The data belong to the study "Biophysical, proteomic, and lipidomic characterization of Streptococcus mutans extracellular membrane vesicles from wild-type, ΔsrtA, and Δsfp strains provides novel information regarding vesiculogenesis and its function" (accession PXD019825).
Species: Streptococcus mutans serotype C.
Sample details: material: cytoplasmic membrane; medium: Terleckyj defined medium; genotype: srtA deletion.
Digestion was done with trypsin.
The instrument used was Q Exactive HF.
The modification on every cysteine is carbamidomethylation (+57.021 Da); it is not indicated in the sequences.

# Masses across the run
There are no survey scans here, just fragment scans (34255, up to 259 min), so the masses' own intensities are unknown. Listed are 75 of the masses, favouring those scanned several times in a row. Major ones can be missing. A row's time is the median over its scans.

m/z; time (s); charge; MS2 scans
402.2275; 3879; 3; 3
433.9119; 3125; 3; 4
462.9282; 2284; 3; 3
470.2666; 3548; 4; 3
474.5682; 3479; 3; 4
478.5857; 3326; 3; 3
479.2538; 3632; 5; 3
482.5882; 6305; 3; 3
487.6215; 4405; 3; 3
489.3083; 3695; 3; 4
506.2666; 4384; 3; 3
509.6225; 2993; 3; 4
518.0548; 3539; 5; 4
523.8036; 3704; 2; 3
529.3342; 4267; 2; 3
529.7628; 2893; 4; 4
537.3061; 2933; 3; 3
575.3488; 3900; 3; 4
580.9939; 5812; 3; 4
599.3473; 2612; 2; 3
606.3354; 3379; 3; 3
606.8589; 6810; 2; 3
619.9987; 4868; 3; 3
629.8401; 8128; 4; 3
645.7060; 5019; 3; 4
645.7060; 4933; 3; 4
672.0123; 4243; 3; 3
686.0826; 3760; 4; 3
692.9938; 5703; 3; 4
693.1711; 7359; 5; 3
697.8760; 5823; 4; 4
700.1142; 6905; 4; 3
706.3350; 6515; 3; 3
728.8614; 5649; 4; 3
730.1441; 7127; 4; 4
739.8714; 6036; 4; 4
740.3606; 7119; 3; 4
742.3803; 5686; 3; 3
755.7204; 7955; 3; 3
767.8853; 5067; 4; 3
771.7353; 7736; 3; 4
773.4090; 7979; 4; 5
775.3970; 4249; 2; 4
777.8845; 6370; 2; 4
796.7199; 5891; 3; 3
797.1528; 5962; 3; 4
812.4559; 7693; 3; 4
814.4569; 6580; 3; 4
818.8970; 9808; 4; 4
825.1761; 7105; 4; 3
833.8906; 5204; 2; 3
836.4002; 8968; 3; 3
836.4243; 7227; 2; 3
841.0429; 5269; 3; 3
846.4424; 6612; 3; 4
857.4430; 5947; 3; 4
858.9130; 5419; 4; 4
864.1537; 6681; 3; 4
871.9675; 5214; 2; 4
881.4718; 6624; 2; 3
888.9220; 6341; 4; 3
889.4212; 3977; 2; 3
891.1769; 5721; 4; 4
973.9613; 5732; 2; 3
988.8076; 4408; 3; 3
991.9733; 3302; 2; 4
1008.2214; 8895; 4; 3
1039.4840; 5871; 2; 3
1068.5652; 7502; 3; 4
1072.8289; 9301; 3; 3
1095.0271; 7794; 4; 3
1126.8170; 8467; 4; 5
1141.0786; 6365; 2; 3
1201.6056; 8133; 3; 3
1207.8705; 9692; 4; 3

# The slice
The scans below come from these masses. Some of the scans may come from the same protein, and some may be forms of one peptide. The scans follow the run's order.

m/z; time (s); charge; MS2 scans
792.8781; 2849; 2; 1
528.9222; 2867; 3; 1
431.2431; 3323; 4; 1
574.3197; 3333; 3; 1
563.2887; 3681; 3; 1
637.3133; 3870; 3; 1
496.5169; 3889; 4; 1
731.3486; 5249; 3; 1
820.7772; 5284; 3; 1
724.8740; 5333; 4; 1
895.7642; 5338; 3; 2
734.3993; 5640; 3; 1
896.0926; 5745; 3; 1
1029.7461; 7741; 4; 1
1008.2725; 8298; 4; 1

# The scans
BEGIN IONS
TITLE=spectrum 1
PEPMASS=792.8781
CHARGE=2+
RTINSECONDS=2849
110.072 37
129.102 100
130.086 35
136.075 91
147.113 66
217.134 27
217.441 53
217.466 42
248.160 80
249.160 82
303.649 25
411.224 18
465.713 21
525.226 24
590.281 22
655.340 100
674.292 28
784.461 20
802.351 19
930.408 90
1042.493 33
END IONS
Putative peptide: YLEHMQQPFYTK [very high, 99%]
Interpreted peaks:
y1	147.113
y2	248.160
y3	411.224
y5	655.340
y8	1042.493
y9²⁺	590.281
b5	674.292
b6	802.351
b7	930.408
b7²⁺	465.713
y1-H2O	129.102
y1-NH3	130.086
a2	249.160
immonium H	110.072
immonium Y	136.075

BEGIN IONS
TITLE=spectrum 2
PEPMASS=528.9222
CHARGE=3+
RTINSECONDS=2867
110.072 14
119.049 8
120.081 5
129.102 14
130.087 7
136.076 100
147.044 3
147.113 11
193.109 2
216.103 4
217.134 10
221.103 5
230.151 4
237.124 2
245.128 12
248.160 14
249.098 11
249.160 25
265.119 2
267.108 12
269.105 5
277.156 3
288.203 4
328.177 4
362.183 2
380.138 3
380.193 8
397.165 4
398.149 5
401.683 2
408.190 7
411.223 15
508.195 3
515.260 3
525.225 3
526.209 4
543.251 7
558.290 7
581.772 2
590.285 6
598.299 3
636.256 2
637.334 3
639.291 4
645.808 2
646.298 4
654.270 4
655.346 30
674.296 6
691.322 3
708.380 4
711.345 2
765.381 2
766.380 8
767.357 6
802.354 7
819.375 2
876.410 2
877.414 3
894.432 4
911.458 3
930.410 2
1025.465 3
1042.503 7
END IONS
Same neutral mass as scan 1, at another charge and at about the same time. Recurring here: scan 1's b6, b7, y1, y2, y3, y5, y8 and y9²⁺.
Putative peptide: YLEHMQQPFYTK [very high, 99%]
Interpreted peaks:
y1	147.113
y2	248.160
y3	411.223
y4	558.290
y5	655.346
y5²⁺	328.177
y7	911.458
y8	1042.503
y9²⁺	590.285
y11²⁺	711.345
b2	277.156
b4	543.251
b5	674.296
b6	802.354
b6²⁺	401.683
b7	930.410
y1-H2O	129.102
y1-NH3	130.087
y2-H2O	230.151
y5-H2O	637.334
y6-H2O	765.381
y6-NH3	766.380
y7-NH3	894.432
y8-NH3	1025.465
y9-NH3²⁺	581.772
y10-H2O²⁺	645.808
y10-NH3²⁺	646.298
a2	249.160
a4	515.260
int PF-CO	217.134
int YT-CO	237.124
int PF	245.128
int EH-H2O	249.098
int YT	265.119
int EH	267.108
int HM	269.105
int LEH-H2O	362.183
int EHM-H2O	380.138
int LEH	380.193
int HMQ	397.165
int EHM	398.149
int PFY	408.190
int HMQQ	525.225
int EHMQ	526.209
immonium H	110.072
immonium F	120.081
immonium Y	136.076

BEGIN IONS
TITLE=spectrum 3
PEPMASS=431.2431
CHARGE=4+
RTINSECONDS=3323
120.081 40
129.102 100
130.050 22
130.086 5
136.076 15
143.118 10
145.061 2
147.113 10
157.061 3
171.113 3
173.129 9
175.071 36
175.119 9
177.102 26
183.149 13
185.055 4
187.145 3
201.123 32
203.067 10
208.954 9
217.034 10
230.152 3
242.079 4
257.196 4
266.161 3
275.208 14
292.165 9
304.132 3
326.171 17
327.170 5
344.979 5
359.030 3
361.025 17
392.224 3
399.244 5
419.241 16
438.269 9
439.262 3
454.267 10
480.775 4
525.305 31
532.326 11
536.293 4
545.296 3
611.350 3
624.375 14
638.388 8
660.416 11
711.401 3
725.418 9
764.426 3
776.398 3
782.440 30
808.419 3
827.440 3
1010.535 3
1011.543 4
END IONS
Putative peptide: DSGLKPIDIGSISYKK isolated at M+1 [very high, 99%]
Interpreted peaks:
y1	147.113
y2	275.208
y3	438.269
y4	525.305
y5	638.388
y6	725.418
y7	782.440
y9	1010.535
b2	203.067
b7	711.401
y1-H2O	129.102
y1-NH3	130.086
y2-H2O	257.196
y7-H2O	764.426
y8-H2O²⁺	439.262
b2-H2O	185.055
b3-H2O	242.079
b8-H2O	808.419
a2	175.071
int PID	326.171
int KPID	454.267
immonium Y	136.076
y9 iso1	1011.543

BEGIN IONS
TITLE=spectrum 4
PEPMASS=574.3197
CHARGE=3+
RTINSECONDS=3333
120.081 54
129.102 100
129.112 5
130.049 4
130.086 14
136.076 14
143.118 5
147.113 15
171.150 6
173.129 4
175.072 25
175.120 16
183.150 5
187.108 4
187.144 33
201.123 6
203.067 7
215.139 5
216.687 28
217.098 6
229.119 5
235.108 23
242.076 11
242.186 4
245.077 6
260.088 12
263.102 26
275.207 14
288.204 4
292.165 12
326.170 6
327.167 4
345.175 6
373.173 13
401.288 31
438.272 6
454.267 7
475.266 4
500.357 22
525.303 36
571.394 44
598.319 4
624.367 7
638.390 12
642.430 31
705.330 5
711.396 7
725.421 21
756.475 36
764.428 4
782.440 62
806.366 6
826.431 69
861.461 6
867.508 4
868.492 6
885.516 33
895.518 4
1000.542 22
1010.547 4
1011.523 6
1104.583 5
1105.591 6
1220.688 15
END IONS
Putative peptide: DSGLKPIDIGSISYKK [very high, 99%]
Interpreted peaks:
y1	147.113
y2	275.207
y3	438.272
y4	525.303
y5	638.390
y6	725.421
y7	782.440
y8	895.518
y9	1010.547
y11	1220.688
b2	203.067
b3	260.088
b4	373.173
b6	598.319
b7	711.396
b8	826.431
y1-H2O	129.102
y1-NH3	130.086
y7-H2O	764.428
b3-H2O	242.076
a2	175.072
a4	345.175
int PID	326.170
int KPID	454.267
immonium Y	136.076

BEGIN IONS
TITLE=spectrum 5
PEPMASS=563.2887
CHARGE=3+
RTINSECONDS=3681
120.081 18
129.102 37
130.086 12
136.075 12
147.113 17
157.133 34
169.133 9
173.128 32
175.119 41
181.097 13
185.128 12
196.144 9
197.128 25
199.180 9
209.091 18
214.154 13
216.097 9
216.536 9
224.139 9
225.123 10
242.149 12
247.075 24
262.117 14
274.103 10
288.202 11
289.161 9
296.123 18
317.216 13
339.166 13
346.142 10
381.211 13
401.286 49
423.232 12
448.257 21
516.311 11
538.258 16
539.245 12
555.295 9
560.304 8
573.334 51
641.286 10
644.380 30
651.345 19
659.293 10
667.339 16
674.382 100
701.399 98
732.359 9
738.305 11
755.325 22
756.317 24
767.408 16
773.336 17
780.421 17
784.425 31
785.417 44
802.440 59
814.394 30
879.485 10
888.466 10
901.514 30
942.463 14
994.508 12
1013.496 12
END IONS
Putative peptide: QLNTSDNIQTGDLLR [high, 90%]
Interpreted peaks:
y1	175.119
y2	288.202
y3	401.286
y4	516.311
y5	573.334
y6	674.382
y7	802.440
b2	242.149
b6	659.293
b7	773.336
y7-H2O	784.425
y7-NH3	785.417
b2-H2O	224.139
b2-NH3	225.123
b3-NH3	339.166
b6-H2O	641.286
b7-H2O	755.325
b7-NH3	756.317
a2	214.154
int NT	216.097
int TGD	274.103

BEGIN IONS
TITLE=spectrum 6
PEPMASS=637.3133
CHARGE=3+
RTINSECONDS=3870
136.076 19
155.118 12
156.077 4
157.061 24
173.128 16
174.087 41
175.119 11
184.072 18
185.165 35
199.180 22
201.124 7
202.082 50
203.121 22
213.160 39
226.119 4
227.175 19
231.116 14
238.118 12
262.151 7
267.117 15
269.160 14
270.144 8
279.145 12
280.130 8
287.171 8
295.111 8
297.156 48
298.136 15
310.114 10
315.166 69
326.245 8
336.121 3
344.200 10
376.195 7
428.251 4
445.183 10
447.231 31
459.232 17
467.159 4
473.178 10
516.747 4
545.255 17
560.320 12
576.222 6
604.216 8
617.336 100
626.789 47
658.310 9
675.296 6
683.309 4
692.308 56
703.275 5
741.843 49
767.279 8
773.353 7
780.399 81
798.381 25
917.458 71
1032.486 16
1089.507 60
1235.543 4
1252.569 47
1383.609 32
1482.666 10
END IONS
Putative peptide: NSIIVMYGDHYGIANSR [very high, 99%]
Interpreted peaks:
y1	175.119
y2	262.151
y3	376.195
y4	447.231
y5	560.320
y6	617.336
y7	780.399
y8	917.458
y8²⁺	459.232
y9	1032.486
y9²⁺	516.747
y10	1089.507
y10²⁺	545.255
y11	1252.569
y11²⁺	626.789
y12	1383.609
y12²⁺	692.308
y13	1482.666
y13²⁺	741.843
y14²⁺	798.381
b2	202.082
b3	315.166
b4	428.251
y11-NH3	1235.543
y12-H2O²⁺	683.309
b2-H2O	184.072
b3-H2O	297.156
b3-NH3	298.136
a2	174.087
a3	287.171
int SI-CO	173.128
int IV-CO	185.165
int II-CO	199.180
int SI	201.124
int VM-CO	203.121
int IV	213.160
int II	227.175
int VM	231.116
int MY-CO	267.117
int MY	295.111
int GDH	310.114
int IIV	326.245
int YGD	336.121
int IVM	344.200
int MYGD	467.159
int YGDH	473.178
immonium Y	136.076

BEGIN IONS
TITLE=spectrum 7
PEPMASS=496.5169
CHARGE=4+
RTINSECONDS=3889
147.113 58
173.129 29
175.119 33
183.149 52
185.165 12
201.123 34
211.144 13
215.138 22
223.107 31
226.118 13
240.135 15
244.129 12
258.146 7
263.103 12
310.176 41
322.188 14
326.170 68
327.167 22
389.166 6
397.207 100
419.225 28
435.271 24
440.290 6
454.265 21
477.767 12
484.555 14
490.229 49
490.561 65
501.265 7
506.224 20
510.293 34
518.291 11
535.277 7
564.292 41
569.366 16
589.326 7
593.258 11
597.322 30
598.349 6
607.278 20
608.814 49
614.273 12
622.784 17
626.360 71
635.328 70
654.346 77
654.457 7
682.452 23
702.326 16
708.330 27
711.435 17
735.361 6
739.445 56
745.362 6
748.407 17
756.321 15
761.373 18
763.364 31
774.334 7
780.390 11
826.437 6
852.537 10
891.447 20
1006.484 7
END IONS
Putative peptide: FDKDSGLKPIDIGSISYK [very high, 99%]
Interpreted peaks:
y1	147.113
y2	310.176
y3	397.207
y4	510.293
y5	597.322
y6	654.346
b2	263.103
b4	506.224
b5	593.258
b7	763.364
b11²⁺	608.814
int SGL-H2O	240.135
int SGL	258.146
int PID	326.170
int KPID	454.265
Probably co-isolated: IRAVGELLANQFR/3 at m/z 496.29, with y1 175.119, y2 322.188, y4 564.292, b6 626.360, y5 635.328, b7 739.445, y6 748.407

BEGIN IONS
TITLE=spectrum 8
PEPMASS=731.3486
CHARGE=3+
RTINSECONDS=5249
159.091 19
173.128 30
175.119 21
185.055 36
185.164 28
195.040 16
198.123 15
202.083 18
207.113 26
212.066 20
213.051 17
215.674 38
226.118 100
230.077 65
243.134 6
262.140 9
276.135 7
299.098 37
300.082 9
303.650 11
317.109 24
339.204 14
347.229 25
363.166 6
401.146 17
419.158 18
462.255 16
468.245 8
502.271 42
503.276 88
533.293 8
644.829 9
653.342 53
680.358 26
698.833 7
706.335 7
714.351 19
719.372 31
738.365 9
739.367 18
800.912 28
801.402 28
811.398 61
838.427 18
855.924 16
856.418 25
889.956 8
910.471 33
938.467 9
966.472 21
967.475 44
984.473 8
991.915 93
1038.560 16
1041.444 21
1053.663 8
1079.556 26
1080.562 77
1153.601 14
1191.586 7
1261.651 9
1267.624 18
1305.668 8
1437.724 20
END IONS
Putative peptide: DNSFQYGLNDKVMFADSIK [very high, 99%]
Interpreted peaks:
y3	347.229
y4	462.255
y5	533.293
y6	680.358
y7	811.398
y8	910.471
y9	1038.560
y10	1153.601
y11	1267.624
y13	1437.724
y13²⁺	719.372
y14²⁺	800.912
y16²⁺	938.467
b2	230.077
b3	317.109
y15-H2O²⁺	855.924
y15-NH3²⁺	856.418
b2-H2O	212.066
b2-NH3	213.051
b3-H2O	299.098
b3-NH3	300.082
a2	202.083
int SFQ	363.166

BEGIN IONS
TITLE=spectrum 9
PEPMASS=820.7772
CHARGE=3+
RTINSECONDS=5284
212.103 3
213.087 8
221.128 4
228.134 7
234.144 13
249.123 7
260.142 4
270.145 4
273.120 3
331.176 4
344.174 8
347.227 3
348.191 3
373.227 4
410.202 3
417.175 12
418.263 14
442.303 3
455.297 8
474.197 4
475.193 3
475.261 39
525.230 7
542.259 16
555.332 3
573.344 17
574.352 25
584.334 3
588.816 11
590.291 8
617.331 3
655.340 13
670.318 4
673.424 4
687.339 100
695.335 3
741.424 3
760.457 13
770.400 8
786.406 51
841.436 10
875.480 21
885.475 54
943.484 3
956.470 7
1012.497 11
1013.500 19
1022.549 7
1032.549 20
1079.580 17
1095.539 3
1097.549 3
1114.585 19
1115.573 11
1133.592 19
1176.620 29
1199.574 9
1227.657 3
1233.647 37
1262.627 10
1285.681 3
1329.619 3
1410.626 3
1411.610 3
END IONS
Putative peptide: MKITVPATSANIGPGFDSVGVALSK [very high, 99%]
Interpreted peaks:
y2	234.144
y3	347.227
y4	418.263
y6	574.352
y7	673.424
y8	760.457
y9	875.480
y10	1022.549
y11	1079.580
y12	1176.620
y12²⁺	588.816
y13	1233.647
y13²⁺	617.331
b2	260.142
b3	373.227
b5	573.344
b7	741.424
b11	1114.585
b12	1227.657
b5-H2O	555.332
b11-NH3	1097.549
b21-NH3²⁺	1013.500
int GPG	212.103
int GVA	228.134
int PAT	270.145
int SAN	273.120
int PGFD	417.175
int KITV	442.303
int PATSAN	542.259

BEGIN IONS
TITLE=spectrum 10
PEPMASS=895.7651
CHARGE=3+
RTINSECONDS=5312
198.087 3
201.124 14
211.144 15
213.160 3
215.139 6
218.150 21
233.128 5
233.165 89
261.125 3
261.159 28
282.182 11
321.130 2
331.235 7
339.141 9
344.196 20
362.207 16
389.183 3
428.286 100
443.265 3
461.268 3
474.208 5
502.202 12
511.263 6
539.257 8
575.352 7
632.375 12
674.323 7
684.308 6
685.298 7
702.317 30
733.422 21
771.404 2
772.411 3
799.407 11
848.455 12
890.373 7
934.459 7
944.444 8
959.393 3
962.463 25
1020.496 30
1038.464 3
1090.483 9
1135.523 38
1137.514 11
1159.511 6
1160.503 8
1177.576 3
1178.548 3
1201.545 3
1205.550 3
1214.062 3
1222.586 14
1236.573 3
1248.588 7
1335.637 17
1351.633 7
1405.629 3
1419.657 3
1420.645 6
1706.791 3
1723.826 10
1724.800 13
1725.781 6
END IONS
Putative peptide: FITVSNHYPYQSLDGDDTGFPLAK [very high, 99%]
Interpreted peaks:
y2	218.150
y3	331.235
y4	428.286
y5	575.352
y6	632.375
y7	733.422
y8	848.455
y10	1020.496
y11	1135.523
y13	1335.637
y16	1723.826
b2	261.159
b3	362.207
b7	799.407
b8	962.463
b10	1222.586
y2-NH3	201.124
y16-NH3	1706.791
b3-H2O	344.196
b4-H2O	443.265
b10-NH3	1205.550
b12-H2O	1419.657
b12-NH3	1420.645
a2	233.165
int PL	211.144
int IT	215.139
int PLA	282.182
int SNH-H2O	321.130
int SNH	339.141
int PYQ	389.183
int SNHY	502.202

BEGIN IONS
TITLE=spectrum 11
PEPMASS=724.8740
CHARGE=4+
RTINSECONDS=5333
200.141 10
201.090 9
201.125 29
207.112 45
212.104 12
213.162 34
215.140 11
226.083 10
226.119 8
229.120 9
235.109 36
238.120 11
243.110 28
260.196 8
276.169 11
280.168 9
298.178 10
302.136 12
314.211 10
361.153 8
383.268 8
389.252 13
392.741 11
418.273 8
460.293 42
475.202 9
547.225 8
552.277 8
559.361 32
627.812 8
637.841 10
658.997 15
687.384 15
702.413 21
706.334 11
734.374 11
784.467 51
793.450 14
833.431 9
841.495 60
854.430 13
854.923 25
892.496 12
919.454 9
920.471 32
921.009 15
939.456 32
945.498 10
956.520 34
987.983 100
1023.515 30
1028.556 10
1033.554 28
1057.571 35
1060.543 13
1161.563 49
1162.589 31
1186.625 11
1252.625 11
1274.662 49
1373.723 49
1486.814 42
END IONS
Putative peptide: NGAYASYLSGAGPTVIVLTDQDKADQIK isolated at M+1 [very high, 98%]
Interpreted peaks:
y2	260.196
y6	702.413
y8	945.498
y9	1060.543
y10	1161.563
y11	1274.662
y11²⁺	637.841
y12	1373.723
y13	1486.814
y14²⁺	793.450
y16²⁺	892.496
y17²⁺	921.009
y18²⁺	956.520
y20²⁺	1028.556
b3	243.110
b3-NH3	226.083
b6-NH3	547.225
int AGP	226.119
int PTV-H2O	280.168
int PTV	298.178
int TVI	314.211

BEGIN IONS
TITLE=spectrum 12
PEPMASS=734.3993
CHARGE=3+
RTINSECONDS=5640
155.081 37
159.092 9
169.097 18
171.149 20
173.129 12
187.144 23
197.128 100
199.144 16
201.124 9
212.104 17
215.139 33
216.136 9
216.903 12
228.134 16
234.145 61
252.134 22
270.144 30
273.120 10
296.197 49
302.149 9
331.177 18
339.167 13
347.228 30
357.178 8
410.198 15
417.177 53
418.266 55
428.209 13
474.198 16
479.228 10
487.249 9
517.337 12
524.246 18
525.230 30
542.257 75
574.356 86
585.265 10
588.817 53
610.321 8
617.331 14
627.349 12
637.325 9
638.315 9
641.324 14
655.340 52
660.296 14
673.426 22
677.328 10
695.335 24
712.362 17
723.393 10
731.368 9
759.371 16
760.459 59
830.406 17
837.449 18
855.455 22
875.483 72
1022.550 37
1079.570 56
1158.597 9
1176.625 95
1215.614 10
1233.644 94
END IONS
Against scan 9, the neutral mass is about 259.13 Da lighter. Shared peaks include that scan's y8, y9, y10, y11, y12, y12²⁺, y13 and y13²⁺. Moved by the same mass: scan 9's b11 to 855.455 (b9 here).
Putative peptide: ITVPATSANIGPGFDSVGVALSK [very high, 99%]
Interpreted peaks:
y2	234.145
y3	347.228
y4	418.266
y5	517.337
y6	574.356
y7	673.426
y8	760.459
y9	875.483
y10	1022.550
y11	1079.570
y12	1176.625
y12²⁺	588.817
y13	1233.644
y13²⁺	617.331
b2	215.139
b9	855.455
y2-H2O	216.136
y4-NH3²⁺	201.124
b2-H2O	197.128
b3-H2O	296.197
b9-H2O	837.449
a2	187.144
int GP	155.081
int PA	169.097
int GPG	212.104
int NI	228.134
int PAT-H2O	252.134
int PAT	270.144
int SAN	273.120
int PGF	302.149
int PATS	357.178
int PGFD	417.177
int PATSAN	542.257

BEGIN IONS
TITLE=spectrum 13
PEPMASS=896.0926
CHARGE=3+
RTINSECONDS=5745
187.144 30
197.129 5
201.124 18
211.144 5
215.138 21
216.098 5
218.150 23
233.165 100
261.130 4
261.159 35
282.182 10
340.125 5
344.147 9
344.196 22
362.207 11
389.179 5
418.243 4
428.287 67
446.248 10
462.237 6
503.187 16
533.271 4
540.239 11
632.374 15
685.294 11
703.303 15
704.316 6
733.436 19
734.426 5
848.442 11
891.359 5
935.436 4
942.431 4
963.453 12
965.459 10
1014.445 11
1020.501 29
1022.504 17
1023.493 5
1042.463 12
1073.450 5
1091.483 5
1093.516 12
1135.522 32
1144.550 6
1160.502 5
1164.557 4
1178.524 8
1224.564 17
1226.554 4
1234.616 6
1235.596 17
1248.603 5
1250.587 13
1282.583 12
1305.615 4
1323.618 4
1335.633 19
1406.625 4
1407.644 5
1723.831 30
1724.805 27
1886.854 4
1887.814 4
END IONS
Compared with scan 10, the neutral mass is about 0.98 Da heavier. The peaks in common include that scan's y4, y6, y7, y8, y10, y11, y13 and y16. Moved by the same mass: scan 10's b8 to 963.453.
Putative peptide: FITVSN[Deamidated]HYPYQSLDGDDTGFPLAK [high, 90%]
Interpreted peaks:
y2	218.150
y4	428.287
y6	632.374
y7	733.436
y8	848.442
y10	1020.501
y11	1135.522
y12	1248.603
y13	1335.633
y16	1723.831
y17	1886.854
b2	261.159
b3	362.207
b8	963.453
b21²⁺	1178.524
y2-NH3	201.124
y17-NH3²⁺	935.436
b3-H2O	344.196
b22-NH3²⁺	1226.554
a2	233.165
int IT-CO	187.144
int IT-H2O	197.129
int PL	211.144
int IT	215.138
int QS	216.098
int PLA	282.182
int SN[Deamidated]H	340.125
int PYQ	389.179
int SN[Deamidated]HY	503.187

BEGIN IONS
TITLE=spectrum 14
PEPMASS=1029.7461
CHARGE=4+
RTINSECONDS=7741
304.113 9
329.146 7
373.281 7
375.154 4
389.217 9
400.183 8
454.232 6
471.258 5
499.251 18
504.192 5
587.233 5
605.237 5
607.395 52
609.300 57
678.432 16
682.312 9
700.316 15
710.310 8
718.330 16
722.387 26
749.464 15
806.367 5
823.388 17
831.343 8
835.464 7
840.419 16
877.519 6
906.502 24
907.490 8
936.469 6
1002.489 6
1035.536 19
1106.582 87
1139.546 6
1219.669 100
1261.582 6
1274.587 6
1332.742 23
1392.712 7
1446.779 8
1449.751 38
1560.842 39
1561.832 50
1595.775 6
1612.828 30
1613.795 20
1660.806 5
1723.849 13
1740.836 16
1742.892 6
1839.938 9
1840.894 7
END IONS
Putative peptide: TSDAETLMETSLFGLNQGSFFVQYGGDNTQQAAPHILK [high, 90%]
Interpreted peaks:
y3	373.281
y5	607.395
y6	678.432
y7	749.464
y8	877.519
y13	1392.712
y14	1449.751
y15	1612.828
y16	1740.836
y17	1839.938
y21²⁺	1139.546
b3	304.113
b4	375.154
b5	504.192
b6	605.237
b7	718.330
y15-NH3	1595.775
y16-NH3	1723.849
b6-H2O	587.233
b7-H2O	700.316
b8-H2O	831.343
b12-H2O	1261.582
Probably co-isolated: AVDNVNNIIAEALIGYDVR/2 at m/z 1030.04, with y3 389.217, b4 400.183, b5 499.251, y5 609.300, y6 722.387, y7 835.464, b8 840.419, y8 906.502, y10 1106.582, y11 1219.669, y14 1560.842

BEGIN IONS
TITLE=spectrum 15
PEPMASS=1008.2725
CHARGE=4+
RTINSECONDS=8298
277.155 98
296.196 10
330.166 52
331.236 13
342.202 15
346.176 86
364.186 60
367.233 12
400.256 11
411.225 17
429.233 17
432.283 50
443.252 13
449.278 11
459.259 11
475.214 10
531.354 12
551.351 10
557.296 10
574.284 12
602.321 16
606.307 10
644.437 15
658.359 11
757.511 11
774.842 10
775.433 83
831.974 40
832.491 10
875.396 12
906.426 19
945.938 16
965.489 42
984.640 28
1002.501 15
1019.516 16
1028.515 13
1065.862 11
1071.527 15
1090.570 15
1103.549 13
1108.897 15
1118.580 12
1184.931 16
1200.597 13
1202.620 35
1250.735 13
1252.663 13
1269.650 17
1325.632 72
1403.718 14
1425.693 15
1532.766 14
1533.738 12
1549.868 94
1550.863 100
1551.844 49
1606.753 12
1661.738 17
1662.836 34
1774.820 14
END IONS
Putative peptide: YLSIEVLEEAASWHISHDLGDIPSDEHNLLLVTALK isolated at M+2 [high, 90%]
Interpreted peaks:
y3	331.236
y4	432.283
y5	531.354
y6	644.437
y7	757.511
y9	984.640
y11	1250.735
y14	1549.868
y14²⁺	775.433
y15²⁺	831.974
b2	277.155
b3	364.186
b5	606.307
y28-NH3²⁺	1532.766
b3-H2O	346.176
b4-H2O	459.259
b11-H2O	1200.597
int SIE	330.166
int IEV	342.202
int SIEV	429.233
int LSIE	443.252
y14 iso1	1550.863

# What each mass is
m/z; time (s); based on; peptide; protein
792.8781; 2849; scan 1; YLEHMQQPFYTK; Sulfatase N-terminal domain-containing protein (Q8DUW6)
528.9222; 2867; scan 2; YLEHMQQPFYTK; Sulfatase N-terminal domain-containing protein (Q8DUW6)
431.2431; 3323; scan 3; DSGLKPIDIGSISYKK isolated at M+1; Sulfatase N-terminal domain-containing protein (Q8DUW6)
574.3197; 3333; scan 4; DSGLKPIDIGSISYKK; Sulfatase N-terminal domain-containing protein (Q8DUW6)
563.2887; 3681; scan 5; QLNTSDNIQTGDLLR; Sulfatase N-terminal domain-containing protein (Q8DUW6)
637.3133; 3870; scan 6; NSIIVMYGDHYGIANSR; Sulfatase N-terminal domain-containing protein (Q8DUW6)
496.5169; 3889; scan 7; FDKDSGLKPIDIGSISYK; Sulfatase N-terminal domain-containing protein (Q8DUW6)
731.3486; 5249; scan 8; DNSFQYGLNDKVMFADSIK; Sulfatase N-terminal domain-containing protein (Q8DUW6)
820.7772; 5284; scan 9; MKITVPATSANIGPGFDSVGVALSK; thrB
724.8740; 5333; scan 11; NGAYASYLSGAGPTVIVLTDQDKADQIK isolated at M+1; thrB
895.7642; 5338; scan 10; FITVSNHYPYQSLDGDDTGFPLAK; Sulfatase N-terminal domain-containing protein (Q8DUW6)
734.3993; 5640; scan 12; ITVPATSANIGPGFDSVGVALSK; thrB
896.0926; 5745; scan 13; FITVSN[Deamidated]HYPYQSLDGDDTGFPLAK; Sulfatase N-terminal domain-containing protein (Q8DUW6)
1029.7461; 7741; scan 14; TSDAETLMETSLFGLNQGSFFVQYGGDNTQQAAPHILK; Sulfatase N-terminal domain-containing protein (Q8DUW6)
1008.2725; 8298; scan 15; YLSIEVLEEAASWHISHDLGDIPSDEHNLLLVTALK isolated at M+2; thrB

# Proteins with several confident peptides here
- Scans 1, 2, 3, 4, 5, 6, 7, 8, 10, 13 and 14: 8 peptides of Sulfatase N-terminal domain-containing protein (SMU_775c, Q8DUW6). These scans cover residues 310-347, 391-445, 480-496 and 627-660 of its 717 residues.
- Scans 9, 11, 12 and 15: 4 peptides of Homoserine kinase (thrB, Q8DUG4). These scans cover residues 1-61 and 234-261 of its 288 residues.